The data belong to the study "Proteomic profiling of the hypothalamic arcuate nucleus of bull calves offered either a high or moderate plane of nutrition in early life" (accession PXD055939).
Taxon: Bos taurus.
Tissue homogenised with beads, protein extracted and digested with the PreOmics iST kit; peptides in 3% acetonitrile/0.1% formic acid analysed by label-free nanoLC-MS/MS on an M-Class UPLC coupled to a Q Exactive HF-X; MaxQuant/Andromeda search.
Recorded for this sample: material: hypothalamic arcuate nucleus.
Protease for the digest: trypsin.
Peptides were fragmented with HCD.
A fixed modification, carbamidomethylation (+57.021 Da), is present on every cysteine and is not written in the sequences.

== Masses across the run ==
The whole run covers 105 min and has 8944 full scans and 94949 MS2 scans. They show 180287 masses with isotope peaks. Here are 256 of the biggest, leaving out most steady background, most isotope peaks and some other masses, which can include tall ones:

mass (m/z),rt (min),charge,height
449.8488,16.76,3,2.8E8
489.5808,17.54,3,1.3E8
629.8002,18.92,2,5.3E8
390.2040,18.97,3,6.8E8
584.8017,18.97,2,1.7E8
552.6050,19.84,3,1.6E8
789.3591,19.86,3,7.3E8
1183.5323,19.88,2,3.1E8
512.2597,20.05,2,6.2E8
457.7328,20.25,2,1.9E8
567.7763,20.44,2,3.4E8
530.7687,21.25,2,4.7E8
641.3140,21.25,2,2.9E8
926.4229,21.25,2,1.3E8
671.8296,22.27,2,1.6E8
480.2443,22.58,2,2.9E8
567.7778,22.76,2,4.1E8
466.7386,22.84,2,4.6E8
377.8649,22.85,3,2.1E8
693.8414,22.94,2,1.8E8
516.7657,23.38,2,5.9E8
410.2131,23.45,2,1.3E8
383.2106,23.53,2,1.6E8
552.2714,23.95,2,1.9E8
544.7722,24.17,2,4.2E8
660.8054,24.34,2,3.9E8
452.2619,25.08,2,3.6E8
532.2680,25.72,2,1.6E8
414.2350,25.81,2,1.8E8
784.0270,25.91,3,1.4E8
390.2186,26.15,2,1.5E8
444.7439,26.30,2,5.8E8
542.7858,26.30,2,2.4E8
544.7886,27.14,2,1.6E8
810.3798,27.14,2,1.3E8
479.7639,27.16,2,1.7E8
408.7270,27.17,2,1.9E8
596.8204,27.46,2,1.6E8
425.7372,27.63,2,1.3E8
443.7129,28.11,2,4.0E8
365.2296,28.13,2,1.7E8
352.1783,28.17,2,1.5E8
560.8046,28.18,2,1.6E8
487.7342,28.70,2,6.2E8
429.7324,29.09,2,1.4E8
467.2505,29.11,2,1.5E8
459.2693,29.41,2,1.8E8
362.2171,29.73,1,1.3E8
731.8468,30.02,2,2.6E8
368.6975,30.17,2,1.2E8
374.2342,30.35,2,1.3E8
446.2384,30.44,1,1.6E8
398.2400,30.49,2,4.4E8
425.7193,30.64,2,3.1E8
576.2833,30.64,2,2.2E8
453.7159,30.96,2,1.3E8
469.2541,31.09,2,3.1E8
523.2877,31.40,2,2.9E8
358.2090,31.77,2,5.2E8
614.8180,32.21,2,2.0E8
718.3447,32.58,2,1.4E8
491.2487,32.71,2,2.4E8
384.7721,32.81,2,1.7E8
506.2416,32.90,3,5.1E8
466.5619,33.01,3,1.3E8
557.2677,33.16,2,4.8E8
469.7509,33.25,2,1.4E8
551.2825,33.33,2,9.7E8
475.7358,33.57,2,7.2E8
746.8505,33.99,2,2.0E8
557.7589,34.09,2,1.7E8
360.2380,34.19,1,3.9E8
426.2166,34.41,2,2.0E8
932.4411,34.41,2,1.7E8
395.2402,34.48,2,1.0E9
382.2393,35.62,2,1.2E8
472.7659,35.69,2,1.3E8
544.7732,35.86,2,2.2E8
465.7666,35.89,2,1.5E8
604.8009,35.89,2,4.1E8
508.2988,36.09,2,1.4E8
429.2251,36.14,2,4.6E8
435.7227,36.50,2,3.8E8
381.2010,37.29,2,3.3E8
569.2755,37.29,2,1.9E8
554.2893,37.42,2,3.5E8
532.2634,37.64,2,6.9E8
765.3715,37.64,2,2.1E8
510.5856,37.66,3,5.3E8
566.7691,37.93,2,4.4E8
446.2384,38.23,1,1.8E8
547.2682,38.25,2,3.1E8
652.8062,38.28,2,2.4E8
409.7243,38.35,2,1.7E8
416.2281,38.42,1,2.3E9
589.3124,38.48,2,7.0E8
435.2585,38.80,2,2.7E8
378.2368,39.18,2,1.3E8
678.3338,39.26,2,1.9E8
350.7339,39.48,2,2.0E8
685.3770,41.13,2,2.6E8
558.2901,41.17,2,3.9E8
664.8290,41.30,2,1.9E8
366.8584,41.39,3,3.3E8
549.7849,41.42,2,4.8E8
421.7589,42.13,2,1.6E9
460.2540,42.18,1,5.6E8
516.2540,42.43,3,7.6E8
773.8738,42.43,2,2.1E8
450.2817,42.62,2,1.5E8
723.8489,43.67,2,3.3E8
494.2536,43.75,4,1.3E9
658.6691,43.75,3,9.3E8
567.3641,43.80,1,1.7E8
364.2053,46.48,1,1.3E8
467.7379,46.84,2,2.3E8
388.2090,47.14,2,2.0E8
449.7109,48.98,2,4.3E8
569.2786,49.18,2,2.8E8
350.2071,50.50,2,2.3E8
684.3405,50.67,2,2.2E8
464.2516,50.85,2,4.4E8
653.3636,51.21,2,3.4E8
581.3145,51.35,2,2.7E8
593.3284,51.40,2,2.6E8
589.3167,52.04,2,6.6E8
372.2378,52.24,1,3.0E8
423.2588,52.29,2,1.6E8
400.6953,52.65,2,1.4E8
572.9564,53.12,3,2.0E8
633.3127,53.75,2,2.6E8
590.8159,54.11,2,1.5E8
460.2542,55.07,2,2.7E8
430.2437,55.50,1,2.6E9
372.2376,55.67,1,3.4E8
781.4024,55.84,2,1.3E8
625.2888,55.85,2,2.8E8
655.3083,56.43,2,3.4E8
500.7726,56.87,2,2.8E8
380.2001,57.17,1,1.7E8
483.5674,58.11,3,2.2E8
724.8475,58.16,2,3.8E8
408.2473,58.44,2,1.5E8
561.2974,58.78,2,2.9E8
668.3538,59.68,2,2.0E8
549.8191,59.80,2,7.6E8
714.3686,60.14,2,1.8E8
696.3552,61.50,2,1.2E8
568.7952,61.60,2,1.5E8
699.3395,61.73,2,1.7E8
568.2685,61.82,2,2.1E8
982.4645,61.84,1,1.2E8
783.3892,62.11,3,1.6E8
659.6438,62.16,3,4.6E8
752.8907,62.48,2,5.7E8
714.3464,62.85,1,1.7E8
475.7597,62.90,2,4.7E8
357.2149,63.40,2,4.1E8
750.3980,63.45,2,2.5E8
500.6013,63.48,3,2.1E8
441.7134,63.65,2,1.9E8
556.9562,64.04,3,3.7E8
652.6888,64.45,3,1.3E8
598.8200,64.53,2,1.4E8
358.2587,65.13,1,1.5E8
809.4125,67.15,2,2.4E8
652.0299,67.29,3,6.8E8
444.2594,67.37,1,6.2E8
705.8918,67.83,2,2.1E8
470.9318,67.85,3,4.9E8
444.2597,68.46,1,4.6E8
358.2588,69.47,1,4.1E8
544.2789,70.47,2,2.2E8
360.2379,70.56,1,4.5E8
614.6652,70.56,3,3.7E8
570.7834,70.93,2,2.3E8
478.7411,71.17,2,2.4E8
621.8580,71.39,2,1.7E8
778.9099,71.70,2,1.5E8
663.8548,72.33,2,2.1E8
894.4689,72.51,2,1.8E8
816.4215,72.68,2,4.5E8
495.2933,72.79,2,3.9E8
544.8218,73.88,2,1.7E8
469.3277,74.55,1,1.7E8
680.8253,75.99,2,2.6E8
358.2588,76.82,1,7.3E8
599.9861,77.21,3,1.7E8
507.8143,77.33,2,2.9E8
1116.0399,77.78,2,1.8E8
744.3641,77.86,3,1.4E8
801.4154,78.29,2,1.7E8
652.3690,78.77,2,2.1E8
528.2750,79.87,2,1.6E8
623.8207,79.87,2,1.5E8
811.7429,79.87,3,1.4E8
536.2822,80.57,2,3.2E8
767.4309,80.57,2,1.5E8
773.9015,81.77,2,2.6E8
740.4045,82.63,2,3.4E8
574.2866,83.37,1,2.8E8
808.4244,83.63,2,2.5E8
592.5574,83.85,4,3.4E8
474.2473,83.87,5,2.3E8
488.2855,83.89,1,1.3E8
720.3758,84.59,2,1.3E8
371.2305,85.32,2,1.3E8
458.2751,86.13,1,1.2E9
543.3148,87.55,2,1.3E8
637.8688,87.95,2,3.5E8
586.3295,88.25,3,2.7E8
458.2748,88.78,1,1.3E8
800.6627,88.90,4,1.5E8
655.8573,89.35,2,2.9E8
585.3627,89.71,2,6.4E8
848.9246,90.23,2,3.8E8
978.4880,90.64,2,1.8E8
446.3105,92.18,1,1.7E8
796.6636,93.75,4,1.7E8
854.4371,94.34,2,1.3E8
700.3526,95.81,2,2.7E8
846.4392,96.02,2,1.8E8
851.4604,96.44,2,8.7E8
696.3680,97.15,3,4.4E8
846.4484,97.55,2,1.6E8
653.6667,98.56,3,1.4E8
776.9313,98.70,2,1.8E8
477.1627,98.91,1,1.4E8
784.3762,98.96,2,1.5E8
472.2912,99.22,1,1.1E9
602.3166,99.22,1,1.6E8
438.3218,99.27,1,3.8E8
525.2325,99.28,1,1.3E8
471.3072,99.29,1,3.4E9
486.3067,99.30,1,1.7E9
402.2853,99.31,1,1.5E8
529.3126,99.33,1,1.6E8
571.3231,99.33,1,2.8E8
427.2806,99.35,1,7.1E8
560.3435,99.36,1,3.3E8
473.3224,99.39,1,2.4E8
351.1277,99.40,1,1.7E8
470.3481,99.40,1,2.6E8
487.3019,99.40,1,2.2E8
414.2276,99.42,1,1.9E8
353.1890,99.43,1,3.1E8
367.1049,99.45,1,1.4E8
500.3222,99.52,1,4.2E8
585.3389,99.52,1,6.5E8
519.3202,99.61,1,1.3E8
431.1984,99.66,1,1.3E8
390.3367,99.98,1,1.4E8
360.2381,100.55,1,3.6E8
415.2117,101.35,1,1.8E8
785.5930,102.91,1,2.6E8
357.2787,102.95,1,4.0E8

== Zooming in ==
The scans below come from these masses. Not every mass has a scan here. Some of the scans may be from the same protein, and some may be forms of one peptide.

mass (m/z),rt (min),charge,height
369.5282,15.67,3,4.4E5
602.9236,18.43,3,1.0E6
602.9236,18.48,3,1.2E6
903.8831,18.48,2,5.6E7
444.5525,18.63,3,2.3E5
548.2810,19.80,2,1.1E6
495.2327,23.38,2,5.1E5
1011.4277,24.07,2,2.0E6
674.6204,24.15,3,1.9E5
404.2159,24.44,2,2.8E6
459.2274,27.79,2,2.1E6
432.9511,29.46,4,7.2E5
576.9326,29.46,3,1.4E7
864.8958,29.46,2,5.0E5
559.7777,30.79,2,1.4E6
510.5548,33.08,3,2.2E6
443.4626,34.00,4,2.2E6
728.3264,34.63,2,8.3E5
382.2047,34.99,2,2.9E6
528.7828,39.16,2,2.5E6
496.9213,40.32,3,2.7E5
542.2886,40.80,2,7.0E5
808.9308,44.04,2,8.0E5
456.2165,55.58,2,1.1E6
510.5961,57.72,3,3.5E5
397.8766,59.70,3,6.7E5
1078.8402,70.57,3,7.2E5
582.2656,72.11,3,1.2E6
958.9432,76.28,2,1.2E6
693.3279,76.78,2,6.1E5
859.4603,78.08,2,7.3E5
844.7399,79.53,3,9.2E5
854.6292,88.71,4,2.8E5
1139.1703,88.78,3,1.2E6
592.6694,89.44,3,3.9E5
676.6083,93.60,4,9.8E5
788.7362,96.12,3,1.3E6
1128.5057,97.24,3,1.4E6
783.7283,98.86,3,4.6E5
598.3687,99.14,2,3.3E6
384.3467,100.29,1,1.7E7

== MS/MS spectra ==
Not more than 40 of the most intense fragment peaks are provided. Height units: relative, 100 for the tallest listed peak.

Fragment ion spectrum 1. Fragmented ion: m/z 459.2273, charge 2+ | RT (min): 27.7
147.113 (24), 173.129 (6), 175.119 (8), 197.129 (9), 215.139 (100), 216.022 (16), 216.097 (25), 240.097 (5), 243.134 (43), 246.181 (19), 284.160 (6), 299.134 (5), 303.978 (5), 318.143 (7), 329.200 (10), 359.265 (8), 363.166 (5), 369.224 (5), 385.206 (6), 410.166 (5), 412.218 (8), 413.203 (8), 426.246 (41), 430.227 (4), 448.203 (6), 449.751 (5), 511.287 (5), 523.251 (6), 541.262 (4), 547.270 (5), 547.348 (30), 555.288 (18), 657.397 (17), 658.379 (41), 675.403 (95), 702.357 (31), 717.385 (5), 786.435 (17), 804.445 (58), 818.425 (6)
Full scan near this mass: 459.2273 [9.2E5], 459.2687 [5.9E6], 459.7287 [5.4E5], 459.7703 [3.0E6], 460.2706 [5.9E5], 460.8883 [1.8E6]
Peaks accounted for:
* 175.119 = y1 +R
* 369.224 = y3 +PP
* 426.246 = y4 +G
* 555.288 = y5 +E
* 702.357 = y6 +F
* 216.097 = b2 +TN
* 363.166 = b3 +F
Call: TNFEGPPR (high)

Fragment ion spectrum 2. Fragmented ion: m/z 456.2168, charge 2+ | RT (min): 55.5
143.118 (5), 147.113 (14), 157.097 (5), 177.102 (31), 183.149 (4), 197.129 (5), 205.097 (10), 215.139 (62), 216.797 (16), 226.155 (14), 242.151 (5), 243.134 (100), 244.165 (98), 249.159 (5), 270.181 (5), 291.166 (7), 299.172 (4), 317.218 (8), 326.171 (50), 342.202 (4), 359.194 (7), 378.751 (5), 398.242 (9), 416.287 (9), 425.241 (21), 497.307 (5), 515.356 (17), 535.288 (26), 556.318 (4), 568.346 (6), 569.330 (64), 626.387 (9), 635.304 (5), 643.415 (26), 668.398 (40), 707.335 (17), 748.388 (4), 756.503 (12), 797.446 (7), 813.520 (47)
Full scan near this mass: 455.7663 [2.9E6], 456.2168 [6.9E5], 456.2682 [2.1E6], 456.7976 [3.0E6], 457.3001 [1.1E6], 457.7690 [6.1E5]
Peaks accounted for:
* 147.113 = y1 +K
* 291.166 = y3 +SG
* 535.288 = y5 +PF
* 707.335 = y7 +GD
* 205.097 = b2 +GF
* 177.102 = a2
Call: GFGDPFSGK (fairly high)
Further peaks fit a co-eluting peptide: VGLQVVAVK, 2+, precursor 456.80. Ions: b2 157.097, b3 270.181, y3 317.218, b4 398.242, y4 416.287, b5 497.307, y5 515.356, y6 643.415, y8 813.520

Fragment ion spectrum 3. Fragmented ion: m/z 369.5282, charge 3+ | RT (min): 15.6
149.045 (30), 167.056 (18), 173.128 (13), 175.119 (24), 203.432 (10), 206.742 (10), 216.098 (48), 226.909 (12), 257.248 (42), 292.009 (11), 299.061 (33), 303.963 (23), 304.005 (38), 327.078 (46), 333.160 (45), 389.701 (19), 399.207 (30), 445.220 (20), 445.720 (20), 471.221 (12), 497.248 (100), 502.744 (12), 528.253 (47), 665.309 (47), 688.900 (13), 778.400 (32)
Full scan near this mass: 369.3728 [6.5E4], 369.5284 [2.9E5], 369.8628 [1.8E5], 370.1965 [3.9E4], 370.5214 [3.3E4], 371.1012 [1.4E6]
Peaks accounted for:
* 175.119 = y1 +R
* 399.207 = y3 +SH
* 528.253 = y4 +E
* 665.309 = y5 +H
* 333.160 = y5^2
* 778.400 = y6 +L
* 389.701 = y6^2
* 497.248 = y8^2 +SQ
* 445.220 = y7-17^2
* 173.128 = a2
* 216.098 = internal-SQ
* 445.720 = y7-17^2+i
Call: LSQLHESHR (high)

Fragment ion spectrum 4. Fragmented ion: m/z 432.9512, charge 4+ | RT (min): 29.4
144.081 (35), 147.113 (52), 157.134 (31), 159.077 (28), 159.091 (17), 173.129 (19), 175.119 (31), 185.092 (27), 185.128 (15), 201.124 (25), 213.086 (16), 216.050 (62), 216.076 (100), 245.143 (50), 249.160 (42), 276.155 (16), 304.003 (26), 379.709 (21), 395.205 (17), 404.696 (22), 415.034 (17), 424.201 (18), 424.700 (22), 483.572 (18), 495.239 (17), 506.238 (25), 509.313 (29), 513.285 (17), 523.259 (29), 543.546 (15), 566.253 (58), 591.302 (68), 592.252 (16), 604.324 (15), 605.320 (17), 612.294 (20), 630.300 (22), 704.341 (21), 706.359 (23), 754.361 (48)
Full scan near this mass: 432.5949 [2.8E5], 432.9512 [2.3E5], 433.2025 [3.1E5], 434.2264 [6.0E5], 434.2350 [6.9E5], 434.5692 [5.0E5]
Peaks accounted for:
* 147.113 = y1 +K
* 245.143 = y4^2 +DRA
* 566.253 = y9^2
* 630.300 = y10^2 +K
* 506.238 = y13^3 +DAA
* 213.086 = b2 +DP
* 201.124 = y2-17
* 185.092 = a2
* 159.091 = imm W
Call: DPDAAKPEDWDDRAK (fairly high)

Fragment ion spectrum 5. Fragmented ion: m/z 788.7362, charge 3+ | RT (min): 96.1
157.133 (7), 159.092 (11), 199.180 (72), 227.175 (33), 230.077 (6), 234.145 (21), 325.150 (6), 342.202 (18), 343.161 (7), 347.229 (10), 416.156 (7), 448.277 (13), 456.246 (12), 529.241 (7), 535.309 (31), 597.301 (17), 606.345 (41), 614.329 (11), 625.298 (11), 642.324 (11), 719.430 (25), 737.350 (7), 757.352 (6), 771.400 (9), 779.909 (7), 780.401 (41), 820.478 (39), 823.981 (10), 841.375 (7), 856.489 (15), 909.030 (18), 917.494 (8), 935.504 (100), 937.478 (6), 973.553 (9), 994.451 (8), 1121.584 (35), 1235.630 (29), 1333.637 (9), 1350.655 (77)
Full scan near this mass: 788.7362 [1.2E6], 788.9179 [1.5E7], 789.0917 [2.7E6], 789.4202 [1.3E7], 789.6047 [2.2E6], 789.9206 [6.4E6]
Peaks accounted for:
* 234.145 = y2 +SK
* 157.133 = a2
Call: ALESSEELLETANQTLLATDSK with an M+1 precursor (very low)

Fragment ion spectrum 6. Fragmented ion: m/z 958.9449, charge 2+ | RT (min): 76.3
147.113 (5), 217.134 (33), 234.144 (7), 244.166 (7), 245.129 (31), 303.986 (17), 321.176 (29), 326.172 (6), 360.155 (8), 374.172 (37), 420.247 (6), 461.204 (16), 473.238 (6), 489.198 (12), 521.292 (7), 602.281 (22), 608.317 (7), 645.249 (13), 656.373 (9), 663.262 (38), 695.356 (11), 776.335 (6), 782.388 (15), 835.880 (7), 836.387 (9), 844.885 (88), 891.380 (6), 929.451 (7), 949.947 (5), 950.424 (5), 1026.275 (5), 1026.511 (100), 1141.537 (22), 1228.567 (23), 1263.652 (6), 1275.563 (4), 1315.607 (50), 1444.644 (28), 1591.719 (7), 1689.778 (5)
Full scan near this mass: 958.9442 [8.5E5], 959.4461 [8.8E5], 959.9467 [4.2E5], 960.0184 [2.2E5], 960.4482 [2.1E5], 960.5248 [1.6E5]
Peaks accounted for:
* 147.113 = y1 +K
* 234.144 = y2 +S
* 321.176 = y3 +S
* 420.247 = y4 +V
* 521.292 = y5 +T
* 608.317 = y6 +S
* 695.356 = y7 +S
* 782.388 = y8 +S
* 929.451 = y9 +F
* 1026.511 = y10 +P
* 1141.537 = y11 +D
* 1228.567 = y12 +S
* 1315.607 = y13 +S
* 1444.644 = y14 +E
* 1591.719 = y15 +F
* 844.885 = y16^2 +P
* 326.172 = b3 +LDP
* 473.238 = b4 +F
* 602.281 = b5 +E
* 776.335 = b7 +SS
* 891.380 = b8 +D
* 835.880 = y16-18^2
* 949.947 = parent-18^2
* 950.424 = parent-17^2
* 217.134 = internal-PF-28
* 245.129 = internal-PF
* 360.155 = internal-DPF
* 374.172 = internal-PFE
* 461.204 = internal-PFES
* 489.198 = internal-DPFE
* 663.262 = internal-PFESSD
* 836.387 = y16-18^2+i
Call: LDPFESSDPFSSSTVSSK (high)

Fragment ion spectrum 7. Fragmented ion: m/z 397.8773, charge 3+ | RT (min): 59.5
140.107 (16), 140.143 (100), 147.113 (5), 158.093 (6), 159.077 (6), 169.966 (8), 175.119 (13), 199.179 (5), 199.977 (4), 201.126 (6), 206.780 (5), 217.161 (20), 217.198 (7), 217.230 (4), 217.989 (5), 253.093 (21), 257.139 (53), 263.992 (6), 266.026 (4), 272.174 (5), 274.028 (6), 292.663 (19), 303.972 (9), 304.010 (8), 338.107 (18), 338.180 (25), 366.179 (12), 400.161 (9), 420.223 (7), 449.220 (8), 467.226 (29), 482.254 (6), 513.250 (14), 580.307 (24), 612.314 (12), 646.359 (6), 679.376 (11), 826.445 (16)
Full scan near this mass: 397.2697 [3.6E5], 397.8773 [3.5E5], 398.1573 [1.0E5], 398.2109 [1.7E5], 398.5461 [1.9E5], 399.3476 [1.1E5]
Peaks accounted for:
* 175.119 = y1 +R
* 338.180 = y2 +Y
* 467.226 = y3 +E
* 580.307 = y4 +L
* 679.376 = y5 +V
* 826.445 = y6 +F
* 482.254 = y7^2 +H
* 366.179 = b3 +IDH
* 513.250 = b4 +F
* 612.314 = b5 +V
* 158.093 = y1-17
* 449.220 = y3-18
* 201.126 = a2
* 400.161 = internal-DHF
Call: IDHFVLEYR (high)

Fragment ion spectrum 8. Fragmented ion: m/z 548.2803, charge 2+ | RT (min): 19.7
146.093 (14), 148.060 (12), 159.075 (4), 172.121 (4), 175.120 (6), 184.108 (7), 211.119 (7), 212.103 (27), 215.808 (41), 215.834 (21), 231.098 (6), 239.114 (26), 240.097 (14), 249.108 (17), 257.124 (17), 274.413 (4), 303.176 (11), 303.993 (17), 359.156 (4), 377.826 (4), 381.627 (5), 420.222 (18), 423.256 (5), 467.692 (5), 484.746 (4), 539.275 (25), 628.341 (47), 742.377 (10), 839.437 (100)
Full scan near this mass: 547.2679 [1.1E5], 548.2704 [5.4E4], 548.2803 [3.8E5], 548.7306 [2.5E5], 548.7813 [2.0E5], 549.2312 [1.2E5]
Peaks accounted for:
* 175.120 = y1 +R
* 303.176 = y2 +Q
* 628.341 = y5 +PVE
* 742.377 = y6 +N
* 839.437 = y7 +P
* 420.222 = y7^2
* 257.124 = b2 +QQ
* 239.114 = b2-18
* 240.097 = b2-17
* 539.275 = parent-18^2
* 184.108 = internal-PN-28
* 212.103 = internal-PN
Call: QQPNPVEQR (high)

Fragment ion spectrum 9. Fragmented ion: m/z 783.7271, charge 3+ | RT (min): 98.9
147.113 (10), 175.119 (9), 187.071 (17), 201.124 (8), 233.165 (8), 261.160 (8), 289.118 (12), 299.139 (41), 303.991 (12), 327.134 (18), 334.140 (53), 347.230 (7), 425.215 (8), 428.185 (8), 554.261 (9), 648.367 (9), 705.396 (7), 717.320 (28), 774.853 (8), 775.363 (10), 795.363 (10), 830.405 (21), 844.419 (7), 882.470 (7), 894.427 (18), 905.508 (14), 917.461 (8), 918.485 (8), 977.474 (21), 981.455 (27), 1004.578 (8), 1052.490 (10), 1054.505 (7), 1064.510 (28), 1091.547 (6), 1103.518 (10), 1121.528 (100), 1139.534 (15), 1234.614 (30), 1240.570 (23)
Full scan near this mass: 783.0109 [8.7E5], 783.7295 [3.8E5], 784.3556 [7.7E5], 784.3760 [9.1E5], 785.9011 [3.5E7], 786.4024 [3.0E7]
Peaks accounted for:
* 147.113 = y1 +K
* 705.396 = y6
* 905.508 = y8 +SL
* 1004.578 = y9 +V
Call: QDM[+15.9949]PSEDVVSLQVSLINLAM[+15.9949]K (low)
Further peaks fit a co-eluting peptide: DAFLGSFLYEYSR, 2+, precursor 784.38. Ions: y1 175.119, b2 187.071, b3 334.140, y3 425.215, y4 554.261, y5 717.320, y6 830.405, y7 977.474, y8 1064.510, y9 1121.528, y10 1234.614

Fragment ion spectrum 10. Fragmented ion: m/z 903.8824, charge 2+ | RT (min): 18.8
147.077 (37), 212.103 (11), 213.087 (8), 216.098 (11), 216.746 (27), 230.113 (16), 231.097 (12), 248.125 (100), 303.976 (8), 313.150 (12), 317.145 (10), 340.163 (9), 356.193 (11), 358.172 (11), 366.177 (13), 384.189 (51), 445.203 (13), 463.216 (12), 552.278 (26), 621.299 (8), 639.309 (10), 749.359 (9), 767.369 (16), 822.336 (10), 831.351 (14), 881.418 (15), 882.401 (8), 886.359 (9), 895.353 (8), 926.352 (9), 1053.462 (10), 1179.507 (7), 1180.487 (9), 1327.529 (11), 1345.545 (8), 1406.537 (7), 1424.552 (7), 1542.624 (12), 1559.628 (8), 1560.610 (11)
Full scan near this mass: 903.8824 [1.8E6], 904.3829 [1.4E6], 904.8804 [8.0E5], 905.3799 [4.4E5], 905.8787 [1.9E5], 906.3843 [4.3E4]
Peaks accounted for:
* 147.077 = y1 +Q
* 248.125 = y2 +T
* 463.216 = y4 +SQ
* 926.352 = y9
* 384.189 = b4
* 552.278 = b6 +PA
* 639.309 = b7 +S
* 767.369 = b9 +GA
* 881.418 = b10 +N
* 1053.462 = b12 +GD
* 230.113 = y2-18
* 231.097 = y2-17
* 358.172 = y3-18
* 445.203 = y4-18
* 366.177 = b4-18
* 621.299 = b7-18
* 749.359 = b9-18
* 1179.507 = b14-18
* 1180.487 = b14-17
* 1327.529 = b15-17
* 1542.624 = b17-17
* 356.193 = a4
* 212.103 = internal-PN
* 216.098 = internal-NT
* 313.150 = internal-PNT
* 317.145 = internal-SQT
Call: APNTPASGANGDGSM[+15.9949]SQTQ (high)

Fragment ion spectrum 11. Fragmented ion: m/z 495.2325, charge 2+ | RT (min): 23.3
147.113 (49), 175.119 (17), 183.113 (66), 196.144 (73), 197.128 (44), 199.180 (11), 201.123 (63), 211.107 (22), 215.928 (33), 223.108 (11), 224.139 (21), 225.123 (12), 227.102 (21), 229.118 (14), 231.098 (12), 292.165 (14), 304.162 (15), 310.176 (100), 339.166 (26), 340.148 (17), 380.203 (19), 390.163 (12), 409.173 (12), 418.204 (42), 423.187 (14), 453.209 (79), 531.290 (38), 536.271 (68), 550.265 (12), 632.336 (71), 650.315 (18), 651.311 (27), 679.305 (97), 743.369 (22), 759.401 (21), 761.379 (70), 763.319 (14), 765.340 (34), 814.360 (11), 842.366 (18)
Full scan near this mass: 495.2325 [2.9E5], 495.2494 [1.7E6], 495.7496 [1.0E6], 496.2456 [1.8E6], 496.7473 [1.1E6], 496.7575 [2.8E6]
Peaks accounted for:
* 147.113 = y1 +K
* 310.176 = y2 +Y
* 536.271 = y4 +PE
* 650.315 = y5 +N
* 765.340 = y6 +D
* 225.123 = b2 +[-17.0265]-QI
* 340.148 = b3 +D
* 292.165 = y2-18
* 197.128 = a2
* 390.163 = internal-PEY
Call: [-17.0265]-QIDNPEYK (high)

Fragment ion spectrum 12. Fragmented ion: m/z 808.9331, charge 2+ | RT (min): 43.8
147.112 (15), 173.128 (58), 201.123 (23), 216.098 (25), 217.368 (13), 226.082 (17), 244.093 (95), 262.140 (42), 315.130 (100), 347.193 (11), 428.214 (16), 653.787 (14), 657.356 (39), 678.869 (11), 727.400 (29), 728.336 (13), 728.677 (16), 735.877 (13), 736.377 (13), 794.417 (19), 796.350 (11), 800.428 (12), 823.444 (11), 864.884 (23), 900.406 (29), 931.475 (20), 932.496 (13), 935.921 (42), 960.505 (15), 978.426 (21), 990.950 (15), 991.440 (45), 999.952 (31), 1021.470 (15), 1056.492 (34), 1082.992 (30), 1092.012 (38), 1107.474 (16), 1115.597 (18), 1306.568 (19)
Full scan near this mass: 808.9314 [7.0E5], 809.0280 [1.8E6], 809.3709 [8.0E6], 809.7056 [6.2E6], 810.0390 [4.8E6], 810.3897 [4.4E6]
Peaks accounted for:
* 147.112 = y1 +K
* 347.193 = y3 +AE
* 657.356 = y6 +PNV
* 794.417 = y7 +H
* 931.475 = y8 +H
* 1115.597 = y10 +AI
* 678.869 = y13^2 +GAI
* 727.400 = y14^2 +P
* 823.444 = b8
* 960.505 = b9 +H
* 735.877 = b14^2
* 736.377 = b14^2+i
Call: YPGAIAIHHPNVAEK (high)

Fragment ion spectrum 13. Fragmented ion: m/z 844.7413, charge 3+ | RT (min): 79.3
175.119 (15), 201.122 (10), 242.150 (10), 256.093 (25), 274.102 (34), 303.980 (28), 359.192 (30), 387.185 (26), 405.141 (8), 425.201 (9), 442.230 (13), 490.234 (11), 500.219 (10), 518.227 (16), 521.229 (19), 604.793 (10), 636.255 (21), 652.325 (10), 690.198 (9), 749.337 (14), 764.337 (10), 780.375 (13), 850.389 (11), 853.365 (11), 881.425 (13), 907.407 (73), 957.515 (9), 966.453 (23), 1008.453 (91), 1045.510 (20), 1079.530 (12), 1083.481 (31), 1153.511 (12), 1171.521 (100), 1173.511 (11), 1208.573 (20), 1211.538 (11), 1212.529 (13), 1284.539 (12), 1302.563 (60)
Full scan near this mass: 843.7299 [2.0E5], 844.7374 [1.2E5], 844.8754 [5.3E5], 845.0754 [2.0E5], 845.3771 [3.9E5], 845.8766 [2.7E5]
Peaks accounted for:
* 175.119 = y1 +R
* 652.325 = y4 +WYQ
* 780.375 = y6 +GA
* 881.425 = y7 +T
* 1083.481 = y9 +SD
* 1211.538 = y10 +Q
* 853.365 = b7
* 966.453 = b8 +L
* 1079.530 = b9 +I
* 1208.573 = b10 +E
* 604.793 = b10^2
Call: TIHQEDELIEIQSDTGAWYQR (high)
Further peaks fit a co-eluting peptide: GTDIMYTGTLDCWR, 2+, precursor 844.87. Ions: b3 274.102, b4 387.185, b5 518.227, y3 521.229, y4 636.255, y5 749.337, y6 850.389, y7 907.407, y8 1008.453, y9 1171.521, y10 1302.563

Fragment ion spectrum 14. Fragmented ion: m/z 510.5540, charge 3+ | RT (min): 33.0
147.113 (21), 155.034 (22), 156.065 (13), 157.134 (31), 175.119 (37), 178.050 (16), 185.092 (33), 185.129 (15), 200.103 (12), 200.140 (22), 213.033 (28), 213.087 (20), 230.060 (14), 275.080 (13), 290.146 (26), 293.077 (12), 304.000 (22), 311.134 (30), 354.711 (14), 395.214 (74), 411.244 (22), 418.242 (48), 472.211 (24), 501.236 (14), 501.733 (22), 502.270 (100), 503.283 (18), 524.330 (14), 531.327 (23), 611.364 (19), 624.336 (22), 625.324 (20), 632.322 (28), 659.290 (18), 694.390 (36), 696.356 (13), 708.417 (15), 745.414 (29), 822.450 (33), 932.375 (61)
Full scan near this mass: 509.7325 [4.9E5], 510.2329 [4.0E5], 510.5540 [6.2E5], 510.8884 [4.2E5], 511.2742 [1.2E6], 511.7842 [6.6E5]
Peaks accounted for:
* 175.119 = y1 +R
* 290.146 = y2 +D
* 932.375 = y7
* 659.290 = y11^2
* 472.211 = y12^3 +P
* 213.087 = b2 +DP
* 185.092 = a2
Call: DPDAAKPEDWDDR (fairly high)

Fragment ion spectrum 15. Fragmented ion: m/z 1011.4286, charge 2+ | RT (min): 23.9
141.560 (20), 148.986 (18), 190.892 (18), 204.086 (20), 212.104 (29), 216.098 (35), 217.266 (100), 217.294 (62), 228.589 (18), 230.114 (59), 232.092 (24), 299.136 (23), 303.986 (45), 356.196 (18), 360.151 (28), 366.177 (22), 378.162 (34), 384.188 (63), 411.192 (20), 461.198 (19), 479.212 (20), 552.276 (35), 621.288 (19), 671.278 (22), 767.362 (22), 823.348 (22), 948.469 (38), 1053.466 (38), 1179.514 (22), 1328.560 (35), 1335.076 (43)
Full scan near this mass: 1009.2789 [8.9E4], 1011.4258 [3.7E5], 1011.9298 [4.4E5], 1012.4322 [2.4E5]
Against scan 10, this peptide measures about 215.09 Da heavier. Shared peaks include that scan's b4, b6, b9 and b12.
Peaks accounted for:
* 378.162 = y4
* 479.212 = y5 +T
* 384.188 = b4
* 552.276 = b6 +PA
* 767.362 = b9 +SGA
* 1053.466 = b12 +NGD
* 1328.560 = b15 +GSM
* 232.092 = y3-18
* 360.151 = y4-18
* 461.198 = y5-18
* 366.177 = b4-18
* 621.288 = b7-18
* 1179.514 = b14-18
* 356.196 = a4
* 216.098 = internal-ASG
Call: APNTPASGANGDGSMSQTQSGS (fairly high)

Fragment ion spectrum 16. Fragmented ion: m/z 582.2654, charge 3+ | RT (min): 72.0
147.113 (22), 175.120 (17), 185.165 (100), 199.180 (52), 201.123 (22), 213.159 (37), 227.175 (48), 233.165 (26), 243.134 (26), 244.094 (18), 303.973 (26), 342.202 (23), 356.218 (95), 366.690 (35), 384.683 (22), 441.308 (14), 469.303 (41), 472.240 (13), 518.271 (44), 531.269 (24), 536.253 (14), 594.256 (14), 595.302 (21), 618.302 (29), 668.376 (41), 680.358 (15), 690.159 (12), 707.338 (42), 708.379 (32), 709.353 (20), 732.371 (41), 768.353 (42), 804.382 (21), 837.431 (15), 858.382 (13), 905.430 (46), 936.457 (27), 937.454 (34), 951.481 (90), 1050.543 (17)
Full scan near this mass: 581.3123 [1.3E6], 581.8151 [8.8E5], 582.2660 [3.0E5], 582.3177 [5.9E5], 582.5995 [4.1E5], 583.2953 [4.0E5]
Peaks accounted for:
* 147.113 = y1 +K
* 768.353 = y6
* 384.683 = y6^2
* 707.338 = y12^2
* 858.382 = b8-18
Call: ESDPFRGSTPDDFFK (low)

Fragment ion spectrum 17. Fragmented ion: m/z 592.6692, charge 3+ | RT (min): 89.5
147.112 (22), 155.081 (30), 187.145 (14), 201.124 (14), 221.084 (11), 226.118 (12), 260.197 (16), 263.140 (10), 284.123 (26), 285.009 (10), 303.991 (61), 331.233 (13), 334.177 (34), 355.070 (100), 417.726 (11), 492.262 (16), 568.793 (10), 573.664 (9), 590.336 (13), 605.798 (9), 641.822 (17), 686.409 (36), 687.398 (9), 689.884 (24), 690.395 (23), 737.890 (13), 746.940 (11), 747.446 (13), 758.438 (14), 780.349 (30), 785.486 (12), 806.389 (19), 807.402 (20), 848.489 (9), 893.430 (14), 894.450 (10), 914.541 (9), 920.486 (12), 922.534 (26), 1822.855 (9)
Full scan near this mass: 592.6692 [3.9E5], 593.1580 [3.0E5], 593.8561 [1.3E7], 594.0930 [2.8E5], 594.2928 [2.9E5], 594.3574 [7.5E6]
Peaks accounted for:
* 147.112 = y1 +K
* 260.197 = y2 +I
* 686.409 = y6
* 785.486 = y7 +V
* 922.534 = y8 +H
* 590.336 = y11^2 +ASV
* 690.395 = y13^2 +SL
* 746.940 = y14^2 +L
* 573.664 = y16^3 +PE
* 155.081 = b2 +GP
* 284.123 = b3 +E
* 747.446 = y14^2+i
Call: GPELSLASVHVPLESIK (high)

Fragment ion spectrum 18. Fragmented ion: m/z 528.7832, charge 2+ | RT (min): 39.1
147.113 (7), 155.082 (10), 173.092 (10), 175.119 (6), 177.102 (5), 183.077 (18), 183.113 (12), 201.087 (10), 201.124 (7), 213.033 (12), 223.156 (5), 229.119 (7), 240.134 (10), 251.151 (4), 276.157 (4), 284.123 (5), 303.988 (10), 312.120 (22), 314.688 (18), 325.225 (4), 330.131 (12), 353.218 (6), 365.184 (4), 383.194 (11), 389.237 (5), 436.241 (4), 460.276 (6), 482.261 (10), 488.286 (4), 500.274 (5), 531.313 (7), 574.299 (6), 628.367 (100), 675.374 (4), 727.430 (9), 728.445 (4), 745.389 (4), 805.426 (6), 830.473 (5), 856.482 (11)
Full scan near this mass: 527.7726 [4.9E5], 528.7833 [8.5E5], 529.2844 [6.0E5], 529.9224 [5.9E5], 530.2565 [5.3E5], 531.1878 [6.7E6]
Peaks accounted for:
* 147.113 = y1 +K
* 276.157 = y2 +E
* 389.237 = y3 +L
* 460.276 = y4 +A
* 531.313 = y5 +A
* 628.367 = y6 +P
* 314.688 = y6^2
* 727.430 = y7 +V
* 856.482 = y8 +E
* 201.087 = b2 +EA
* 330.131 = b3 +E
* 183.077 = b2-18
* 312.120 = b3-18
* 173.092 = a2
* 201.124 = internal-EV-28
* 229.119 = internal-EV
* 240.134 = internal-PAA
* 353.218 = internal-PAAL
* 482.261 = internal-PAALE
Call: EAEVPAALEK (high)

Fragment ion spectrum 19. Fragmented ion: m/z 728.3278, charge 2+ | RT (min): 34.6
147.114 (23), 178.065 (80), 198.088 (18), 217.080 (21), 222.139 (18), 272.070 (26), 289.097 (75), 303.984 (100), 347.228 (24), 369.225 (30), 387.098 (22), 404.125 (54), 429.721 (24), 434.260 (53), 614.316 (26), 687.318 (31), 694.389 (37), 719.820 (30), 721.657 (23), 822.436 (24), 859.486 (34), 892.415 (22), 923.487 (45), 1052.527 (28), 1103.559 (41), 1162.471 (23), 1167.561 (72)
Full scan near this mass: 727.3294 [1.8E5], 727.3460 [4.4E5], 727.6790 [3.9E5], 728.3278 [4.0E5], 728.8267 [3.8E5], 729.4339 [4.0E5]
Peaks accounted for:
* 147.114 = y1 +K
* 347.228 = y3 +SL
* 434.260 = y4 +S
* 694.389 = y6 +M[+15.9949]I
* 822.436 = y7 +Q
* 923.487 = y8 +T
* 1052.527 = y9 +E
* 1167.561 = y10 +D
* 289.097 = b2 +CQ
* 404.125 = b3 +D
* 859.486 = y8-64
* 1103.559 = y10-64
* 272.070 = b2-17
* 387.098 = b3-17
* 719.820 = parent-17^2
Call: CQDETQM[+15.9949]ISSLK (high)

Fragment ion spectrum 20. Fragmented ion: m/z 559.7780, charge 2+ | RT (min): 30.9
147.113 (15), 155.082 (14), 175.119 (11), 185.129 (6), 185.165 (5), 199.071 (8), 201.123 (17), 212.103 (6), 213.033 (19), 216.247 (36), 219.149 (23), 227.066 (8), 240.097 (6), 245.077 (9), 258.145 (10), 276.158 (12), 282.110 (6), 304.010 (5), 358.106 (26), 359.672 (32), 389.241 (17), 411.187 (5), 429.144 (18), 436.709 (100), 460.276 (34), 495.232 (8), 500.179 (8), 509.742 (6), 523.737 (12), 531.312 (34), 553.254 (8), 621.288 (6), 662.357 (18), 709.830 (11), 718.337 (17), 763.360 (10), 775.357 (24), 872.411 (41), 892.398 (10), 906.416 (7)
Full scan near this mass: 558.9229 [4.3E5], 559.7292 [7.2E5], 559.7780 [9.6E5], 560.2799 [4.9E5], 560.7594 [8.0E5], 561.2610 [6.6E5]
Peaks accounted for:
* 175.119 = y1 +R
* 621.288 = y5
* 718.337 = y6 +P
* 359.672 = y6^2
* 775.357 = y7 +G
* 872.411 = y8 +P
* 436.709 = y8^2
* 219.149 = a2
Call: FVPGPSTEER (high)

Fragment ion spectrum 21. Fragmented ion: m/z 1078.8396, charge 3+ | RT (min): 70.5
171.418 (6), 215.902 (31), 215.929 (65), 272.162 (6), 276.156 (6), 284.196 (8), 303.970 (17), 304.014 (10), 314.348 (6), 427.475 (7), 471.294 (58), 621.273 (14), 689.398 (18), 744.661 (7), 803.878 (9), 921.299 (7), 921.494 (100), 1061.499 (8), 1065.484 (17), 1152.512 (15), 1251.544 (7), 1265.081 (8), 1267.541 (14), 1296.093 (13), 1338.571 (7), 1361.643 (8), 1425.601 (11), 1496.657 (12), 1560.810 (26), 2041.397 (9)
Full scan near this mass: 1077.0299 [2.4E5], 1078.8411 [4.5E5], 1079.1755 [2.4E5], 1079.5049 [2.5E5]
Peaks accounted for: none
Call: unidentified

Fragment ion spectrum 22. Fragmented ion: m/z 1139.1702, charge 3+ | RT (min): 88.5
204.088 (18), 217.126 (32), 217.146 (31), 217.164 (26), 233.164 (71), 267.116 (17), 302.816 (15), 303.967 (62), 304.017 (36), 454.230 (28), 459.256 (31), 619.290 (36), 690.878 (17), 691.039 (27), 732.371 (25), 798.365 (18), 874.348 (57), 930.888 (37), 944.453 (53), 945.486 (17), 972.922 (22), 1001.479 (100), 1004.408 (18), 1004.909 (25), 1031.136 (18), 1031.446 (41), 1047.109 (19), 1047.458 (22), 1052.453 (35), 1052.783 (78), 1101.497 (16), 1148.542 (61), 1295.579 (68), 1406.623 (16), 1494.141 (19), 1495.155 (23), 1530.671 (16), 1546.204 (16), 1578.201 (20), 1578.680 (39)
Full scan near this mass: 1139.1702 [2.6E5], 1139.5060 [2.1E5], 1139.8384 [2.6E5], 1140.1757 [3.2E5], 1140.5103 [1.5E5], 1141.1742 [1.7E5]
Peaks accounted for:
* 459.256 = y5
* 619.290 = y6 +C
* 732.371 = y7 +I
* 944.453 = y9 +PD
* 1001.479 = y10 +G
* 1148.542 = y11 +F
* 1295.579 = y12 +M[+15.9949]
* 1494.141 = y27^2
* 1578.201 = y29^2 +PA
* 1052.453 = b19-17^2
* 233.164 = a2
* 454.230 = internal-PAGLD
Call: LFPAGLDQTDM[+15.9949]HGDSEYNIM[+15.9949]FGPDICGPGTK (fairly high)

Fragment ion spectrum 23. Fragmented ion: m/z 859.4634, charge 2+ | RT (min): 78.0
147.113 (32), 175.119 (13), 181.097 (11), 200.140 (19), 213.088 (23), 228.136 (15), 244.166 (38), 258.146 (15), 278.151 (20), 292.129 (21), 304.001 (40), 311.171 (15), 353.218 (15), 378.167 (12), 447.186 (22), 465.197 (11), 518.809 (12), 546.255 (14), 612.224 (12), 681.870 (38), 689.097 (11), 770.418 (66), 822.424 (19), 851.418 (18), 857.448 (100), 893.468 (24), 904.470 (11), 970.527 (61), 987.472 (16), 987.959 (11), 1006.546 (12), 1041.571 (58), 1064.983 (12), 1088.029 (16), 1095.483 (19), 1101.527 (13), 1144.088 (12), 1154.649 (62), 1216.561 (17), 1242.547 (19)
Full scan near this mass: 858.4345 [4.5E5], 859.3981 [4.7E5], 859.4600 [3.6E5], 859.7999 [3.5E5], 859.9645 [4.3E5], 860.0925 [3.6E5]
Peaks accounted for:
* 175.119 = y1 +R
* 770.418 = y7
* 857.448 = y8 +S
* 970.527 = y9 +L
* 1041.571 = y10 +A
* 1154.649 = y11 +L
* 378.167 = b3 +VYD
* 465.197 = b4 +S
* 447.186 = b4-18
* 546.255 = b5-18
* 200.140 = internal-VQ-28
* 228.136 = internal-VQ
Call: VYDSVLALSPEVQAAR (high)

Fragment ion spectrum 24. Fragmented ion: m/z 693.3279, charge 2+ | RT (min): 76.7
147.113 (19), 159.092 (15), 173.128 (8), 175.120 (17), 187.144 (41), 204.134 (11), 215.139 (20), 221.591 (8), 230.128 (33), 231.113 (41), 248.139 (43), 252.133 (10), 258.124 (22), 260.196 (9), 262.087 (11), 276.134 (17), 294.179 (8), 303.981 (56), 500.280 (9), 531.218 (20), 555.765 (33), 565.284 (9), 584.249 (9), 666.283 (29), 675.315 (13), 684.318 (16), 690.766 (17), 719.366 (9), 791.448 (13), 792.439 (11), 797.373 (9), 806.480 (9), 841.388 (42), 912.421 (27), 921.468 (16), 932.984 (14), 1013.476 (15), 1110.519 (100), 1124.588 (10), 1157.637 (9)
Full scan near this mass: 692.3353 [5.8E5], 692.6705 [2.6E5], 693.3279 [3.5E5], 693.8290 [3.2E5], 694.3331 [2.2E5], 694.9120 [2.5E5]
Peaks accounted for:
* 175.120 = y1 +R
* 841.388 = y6
* 912.421 = y7 +A
* 1013.476 = y8 +T
* 1110.519 = y9 +P
* 555.765 = y9^2
* 276.134 = b2 +QF
* 258.124 = b2-18
* 675.315 = b6-17
* 248.139 = a2
* 684.318 = parent-18^2
Call: QFPTAFEFNER (high)

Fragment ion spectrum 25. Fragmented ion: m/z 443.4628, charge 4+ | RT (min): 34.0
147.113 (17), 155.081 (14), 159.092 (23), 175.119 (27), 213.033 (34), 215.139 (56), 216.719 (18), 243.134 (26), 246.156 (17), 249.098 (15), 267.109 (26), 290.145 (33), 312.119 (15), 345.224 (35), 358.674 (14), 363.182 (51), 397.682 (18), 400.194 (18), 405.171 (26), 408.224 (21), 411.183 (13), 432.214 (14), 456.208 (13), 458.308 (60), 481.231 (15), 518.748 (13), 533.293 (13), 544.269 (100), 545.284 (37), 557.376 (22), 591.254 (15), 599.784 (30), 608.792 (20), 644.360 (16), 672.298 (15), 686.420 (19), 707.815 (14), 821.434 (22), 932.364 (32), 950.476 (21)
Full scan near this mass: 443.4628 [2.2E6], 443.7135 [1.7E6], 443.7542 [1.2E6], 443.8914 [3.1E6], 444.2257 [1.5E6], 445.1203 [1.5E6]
Relative to scan 14, this peptide measures about 241.18 Da heavier. Recurring here: scan 14's y1, y2 and y7.
Peaks accounted for:
* 175.119 = y1 +R
* 290.145 = y2 +D
* 405.171 = y3 +D
* 591.254 = y4 +W
* 932.364 = y7 +PED
* 707.815 = y12^2
* 159.092 = imm W
Call: IKDPDAAKPEDWDDR (fairly high)
Further peaks fit a co-eluting peptide: LEHEYIHNFK, 3+, precursor 443.89. Ions: y1 147.113, b2 243.134, y3 408.224, y4 545.284, b5 672.298, y6 821.434, y7 950.476

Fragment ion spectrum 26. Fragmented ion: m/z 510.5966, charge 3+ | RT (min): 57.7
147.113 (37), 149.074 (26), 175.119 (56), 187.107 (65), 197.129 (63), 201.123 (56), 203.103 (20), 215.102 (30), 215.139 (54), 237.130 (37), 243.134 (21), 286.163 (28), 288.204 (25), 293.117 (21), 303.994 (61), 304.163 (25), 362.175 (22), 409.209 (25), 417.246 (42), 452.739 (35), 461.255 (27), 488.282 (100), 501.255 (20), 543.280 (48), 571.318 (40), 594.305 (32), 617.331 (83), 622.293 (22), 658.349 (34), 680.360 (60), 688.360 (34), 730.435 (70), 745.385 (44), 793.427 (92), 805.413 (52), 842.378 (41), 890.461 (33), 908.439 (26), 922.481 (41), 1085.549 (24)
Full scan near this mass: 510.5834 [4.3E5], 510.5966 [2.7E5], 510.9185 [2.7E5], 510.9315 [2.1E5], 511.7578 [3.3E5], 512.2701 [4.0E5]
Peaks accounted for:
* 147.113 = y1 +K
* 680.360 = y5
* 922.481 = y7 +EI
* 1085.549 = y8 +Y
* 543.280 = y8^2
* 243.134 = b2 +EL
* 452.739 = y7-18^2
* 215.139 = a2
Call: ELTTYEIEEFKK (fairly high)
Further peaks fit a co-eluting peptide: VGGHAAEYGAEALER, 3+, precursor 510.58. Ions: y1 175.119, y2 304.163, y3 417.246, y4 488.282, b7 622.293, y6 688.360, y7 745.385, b9 842.378

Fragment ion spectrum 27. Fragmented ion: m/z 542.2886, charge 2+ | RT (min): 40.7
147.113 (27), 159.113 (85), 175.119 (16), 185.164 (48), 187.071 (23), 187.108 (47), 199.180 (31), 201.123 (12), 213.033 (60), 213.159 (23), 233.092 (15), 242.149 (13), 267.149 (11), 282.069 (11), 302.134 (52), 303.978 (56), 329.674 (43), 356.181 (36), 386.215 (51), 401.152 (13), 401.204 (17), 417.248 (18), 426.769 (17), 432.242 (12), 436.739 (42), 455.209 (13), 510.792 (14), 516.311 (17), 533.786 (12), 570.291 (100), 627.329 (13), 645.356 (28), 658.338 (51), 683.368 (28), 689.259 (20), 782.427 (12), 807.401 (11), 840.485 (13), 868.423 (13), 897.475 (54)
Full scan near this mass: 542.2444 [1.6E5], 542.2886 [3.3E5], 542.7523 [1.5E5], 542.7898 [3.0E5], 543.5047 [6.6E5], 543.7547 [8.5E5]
Peaks accounted for:
* 147.113 = y1 +K
* 570.291 = y5
* 683.368 = y6 +I
* 782.427 = y7 +V
* 897.475 = y8 +D
* 187.108 = b2 +SV
* 302.134 = b3 +D
* 401.204 = b4 +V
* 159.113 = a2
Call: SVDVIPDNPK (high)

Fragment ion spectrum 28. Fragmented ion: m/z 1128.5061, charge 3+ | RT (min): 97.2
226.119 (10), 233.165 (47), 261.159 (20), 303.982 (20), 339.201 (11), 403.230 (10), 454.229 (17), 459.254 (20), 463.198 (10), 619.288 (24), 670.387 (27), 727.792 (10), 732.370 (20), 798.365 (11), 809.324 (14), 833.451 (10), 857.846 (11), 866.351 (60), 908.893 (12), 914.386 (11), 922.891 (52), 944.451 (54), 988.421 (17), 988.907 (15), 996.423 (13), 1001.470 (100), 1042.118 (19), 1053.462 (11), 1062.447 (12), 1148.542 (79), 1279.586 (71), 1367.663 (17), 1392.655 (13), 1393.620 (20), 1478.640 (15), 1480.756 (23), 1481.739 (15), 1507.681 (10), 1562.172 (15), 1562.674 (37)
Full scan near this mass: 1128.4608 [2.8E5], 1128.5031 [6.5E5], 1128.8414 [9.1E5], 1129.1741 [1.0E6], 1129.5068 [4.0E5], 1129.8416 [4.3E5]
Relative to scan 22, the neutral mass is about 31.99 Da lighter. Shared peaks include that scan's y5, y6, y7, y9, y10 and y11. Moved by the same mass, divided by the ion's charge: scan 22's y29^2 to 1562.172.
Peaks accounted for:
* 459.254 = y5
* 619.288 = y6 +C
* 732.370 = y7 +I
* 944.451 = y9 +PD
* 1001.470 = y10 +G
* 1148.542 = y11 +F
* 1279.586 = y12 +M
* 1392.655 = y13 +I
* 1562.172 = y29^2
* 261.159 = b2 +LF
* 996.423 = b18^2
* 233.165 = a2
* 226.119 = internal-PAG
* 339.201 = internal-PAGL
* 454.229 = internal-PAGLD
* 1562.674 = y29^2+i
Call: LFPAGLDQTDMHGDSEYNIMFGPDICGPGTK (fairly high)

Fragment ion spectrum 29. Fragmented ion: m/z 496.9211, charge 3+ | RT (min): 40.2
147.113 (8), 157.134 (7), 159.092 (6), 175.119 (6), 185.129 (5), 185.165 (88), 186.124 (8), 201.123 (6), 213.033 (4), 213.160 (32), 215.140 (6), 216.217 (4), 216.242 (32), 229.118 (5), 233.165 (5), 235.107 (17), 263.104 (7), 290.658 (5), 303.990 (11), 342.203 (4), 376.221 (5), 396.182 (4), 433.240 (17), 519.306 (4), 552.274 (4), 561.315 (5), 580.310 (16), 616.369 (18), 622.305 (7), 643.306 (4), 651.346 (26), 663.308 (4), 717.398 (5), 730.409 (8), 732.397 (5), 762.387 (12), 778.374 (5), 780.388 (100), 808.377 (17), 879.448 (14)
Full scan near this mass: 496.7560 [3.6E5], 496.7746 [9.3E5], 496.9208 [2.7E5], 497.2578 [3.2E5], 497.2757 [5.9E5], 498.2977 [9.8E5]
Peaks accounted for:
* 147.113 = y1 +K
* 376.221 = y3 +QT
* 433.240 = y4 +G
* 580.310 = y5 +F
* 290.658 = y5^2
* 651.346 = y6 +A
* 732.397 = y7-18
Call: GNPEGQGVVAFGQTK (fairly high)

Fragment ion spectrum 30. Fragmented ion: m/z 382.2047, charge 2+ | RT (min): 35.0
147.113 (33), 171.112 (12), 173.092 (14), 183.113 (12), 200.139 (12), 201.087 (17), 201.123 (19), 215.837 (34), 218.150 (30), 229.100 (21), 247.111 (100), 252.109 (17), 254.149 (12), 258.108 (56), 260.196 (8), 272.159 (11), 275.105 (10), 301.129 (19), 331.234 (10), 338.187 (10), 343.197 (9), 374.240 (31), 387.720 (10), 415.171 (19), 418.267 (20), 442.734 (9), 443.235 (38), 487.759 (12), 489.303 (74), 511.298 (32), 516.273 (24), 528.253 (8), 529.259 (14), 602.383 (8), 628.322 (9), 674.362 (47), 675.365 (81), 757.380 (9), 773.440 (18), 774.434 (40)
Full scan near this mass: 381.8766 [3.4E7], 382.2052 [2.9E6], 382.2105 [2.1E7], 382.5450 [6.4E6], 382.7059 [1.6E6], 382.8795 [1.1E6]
Peaks accounted for:
* 147.113 = y1 +K
* 260.196 = y2 +L
* 331.234 = y3 +A
* 418.267 = y4 +S
* 489.303 = y5 +A
* 275.105 = b2 +[-17.0265]-QY
* 201.123 = y4-17^2
* 247.111 = a2
* 254.149 = internal-SAL-18
* 272.159 = internal-SAL
* 343.197 = internal-ASAL
Call: [-17.0265]-QYASALK (high)

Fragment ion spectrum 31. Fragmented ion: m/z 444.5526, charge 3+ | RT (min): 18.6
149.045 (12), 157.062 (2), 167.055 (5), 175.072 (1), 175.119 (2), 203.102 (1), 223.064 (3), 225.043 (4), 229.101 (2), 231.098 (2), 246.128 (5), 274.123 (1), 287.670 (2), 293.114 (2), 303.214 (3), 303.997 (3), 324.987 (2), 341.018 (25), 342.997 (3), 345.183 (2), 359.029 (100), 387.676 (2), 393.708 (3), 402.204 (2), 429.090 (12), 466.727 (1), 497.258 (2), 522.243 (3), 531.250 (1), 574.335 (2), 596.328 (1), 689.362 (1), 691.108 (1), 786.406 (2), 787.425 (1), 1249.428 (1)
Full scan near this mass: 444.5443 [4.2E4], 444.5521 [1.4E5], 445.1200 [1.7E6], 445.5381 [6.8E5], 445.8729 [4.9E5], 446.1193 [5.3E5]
Peaks accounted for:
* 689.362 = y5
* 345.183 = y5^2
* 786.406 = y6 +P
* 393.708 = y6^2
* 175.072 = a2
Call: SDITEPEREQK (low)

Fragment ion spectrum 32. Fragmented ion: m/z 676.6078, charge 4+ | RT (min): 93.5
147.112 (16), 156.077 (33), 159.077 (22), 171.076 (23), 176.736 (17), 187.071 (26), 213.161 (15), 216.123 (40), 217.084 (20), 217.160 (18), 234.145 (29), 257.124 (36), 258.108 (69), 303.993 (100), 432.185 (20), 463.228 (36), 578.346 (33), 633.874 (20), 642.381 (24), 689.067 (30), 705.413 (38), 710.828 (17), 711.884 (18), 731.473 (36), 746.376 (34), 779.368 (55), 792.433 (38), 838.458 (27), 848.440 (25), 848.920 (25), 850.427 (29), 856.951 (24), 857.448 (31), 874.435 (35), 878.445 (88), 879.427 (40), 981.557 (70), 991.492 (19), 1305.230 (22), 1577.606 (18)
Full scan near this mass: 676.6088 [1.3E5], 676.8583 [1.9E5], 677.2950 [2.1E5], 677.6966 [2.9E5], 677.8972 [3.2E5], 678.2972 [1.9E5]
Peaks accounted for: none
Call: not identified

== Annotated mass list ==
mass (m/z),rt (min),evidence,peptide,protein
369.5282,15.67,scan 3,LSQLHESHR,EPS15L1
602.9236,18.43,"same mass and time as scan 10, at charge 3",APNTPASGANGDGSM[+15.9949]SQTQ,"Protease 1 (P15636) of Achromobacter lyticus, a contaminant"
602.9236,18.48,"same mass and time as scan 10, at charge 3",APNTPASGANGDGSM[+15.9949]SQTQ,"Protease 1 (P15636) of Achromobacter lyticus, a contaminant"
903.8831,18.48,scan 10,APNTPASGANGDGSM[+15.9949]SQTQ,"Protease 1 (P15636) of Achromobacter lyticus, a contaminant"
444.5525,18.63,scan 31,SDITEPEREQK (uncertain),"THOC2, if the peptide is right"
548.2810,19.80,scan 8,QQPNPVEQR,MTM1
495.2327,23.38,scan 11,[-17.0265]-QIDNPEYK,CALR
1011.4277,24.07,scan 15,APNTPASGANGDGSMSQTQSGS,"Protease 1 (P15636) of Achromobacter lyticus, a contaminant"
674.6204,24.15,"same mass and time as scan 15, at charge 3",APNTPASGANGDGSMSQTQSGS,"Protease 1 (P15636) of Achromobacter lyticus, a contaminant"
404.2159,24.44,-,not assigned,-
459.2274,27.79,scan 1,TNFEGPPR,FSD1
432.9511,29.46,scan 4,DPDAAKPEDWDDRAK,CALR
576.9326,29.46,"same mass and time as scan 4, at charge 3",DPDAAKPEDWDDRAK,CALR
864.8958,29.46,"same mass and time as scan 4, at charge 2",DPDAAKPEDWDDRAK,CALR
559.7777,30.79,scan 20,FVPGPSTEER,THTPA
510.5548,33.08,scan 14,DPDAAKPEDWDDR,CALR
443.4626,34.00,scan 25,IKDPDAAKPEDWDDR,CALR
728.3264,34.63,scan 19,CQDETQM[+15.9949]ISSLK,EPS15L1
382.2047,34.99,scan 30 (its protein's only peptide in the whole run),[-17.0265]-QYASALK,IFT70A (rests on one peptide)
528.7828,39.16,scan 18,EAEVPAALEK,THTPA
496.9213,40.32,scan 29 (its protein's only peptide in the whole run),GNPEGQGVVAFGQTK,SLC25A44 (rests on one peptide)
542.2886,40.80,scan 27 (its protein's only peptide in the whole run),SVDVIPDNPK,CAPZB (rests on one peptide)
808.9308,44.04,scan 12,YPGAIAIHHPNVAEK,"Protease 1 (P15636) of Achromobacter lyticus, a contaminant"
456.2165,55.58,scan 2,GFGDPFSGK,EPS15L1
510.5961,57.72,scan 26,ELTTYEIEEFKK,OGFRL1
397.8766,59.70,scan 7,IDHFVLEYR,FSD1
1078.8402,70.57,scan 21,not assigned,-
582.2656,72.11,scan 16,ESDPFRGSTPDDFFK (uncertain),"EPS15L1, if the peptide is right"
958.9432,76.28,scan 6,LDPFESSDPFSSSTVSSK,EPS15L1
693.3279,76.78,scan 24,QFPTAFEFNER,MTM1
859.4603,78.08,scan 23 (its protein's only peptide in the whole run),VYDSVLALSPEVQAAR,CLDN5 (rests on one peptide)
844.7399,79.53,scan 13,TIHQEDELIEIQSDTGAWYQR,SV2A
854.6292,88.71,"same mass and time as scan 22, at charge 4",LFPAGLDQTDM[+15.9949]HGDSEYNIM[+15.9949]FGPDICGPGTK,CALR
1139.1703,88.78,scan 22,LFPAGLDQTDM[+15.9949]HGDSEYNIM[+15.9949]FGPDICGPGTK,CALR
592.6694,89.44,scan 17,GPELSLASVHVPLESIK,GGA3
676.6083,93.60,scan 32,not assigned,-
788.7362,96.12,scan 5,ALESSEELLETANQTLLATDSK with an M+1 precursor (only a guess),"FSD1, if the peptide is right"
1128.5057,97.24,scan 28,LFPAGLDQTDMHGDSEYNIMFGPDICGPGTK,CALR
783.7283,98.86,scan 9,QDM[+15.9949]PSEDVVSLQVSLINLAM[+15.9949]K (uncertain),"VPS35, if the peptide is right"
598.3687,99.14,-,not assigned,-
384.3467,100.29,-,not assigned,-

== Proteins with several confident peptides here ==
- Scans 1 and 7: 2 peptides of Fibronectin type III and SPRY domain-containing protein 1 (FSD1, Q05B84). These scans cover residues 195-203 and 205-212 of its 496 residues. Scan 5 may belong here too.
- Scans 2, 3, 6 and 19: 4 peptides of Epidermal growth factor receptor substrate 15-like 1 (EPS15L1, A0A3Q1MMI6). These scans cover residues 552-563, 629-637, 784-801 and 912-920 of its 992 residues. Scan 16 may belong here too.
- Scans 4, 11, 14, 22, 25 and 28: 5 peptides of Calreticulin (CALR, P52193). These scans cover residues 112-142, 208-224 and 279-286 of its 417 residues.
- Scans 8 and 24: 2 peptides of Myotubularin (MTM1, A6QLT4). These scans cover residues 451-461 and 548-556 of its 603 residues.
- Scans 10, 12 and 15: 3 peptides of Protease 1 (P15636, Achromobacter lyticus), a common contaminant. These scans cover residues 287-308 and 346-360 of its 653 residues.
- Scans 18 and 20: 2 peptides of Thiamine-triphosphatase (THTPA, Q8MKF1). These scans cover residues 12-21 and 165-174 of its 219 residues.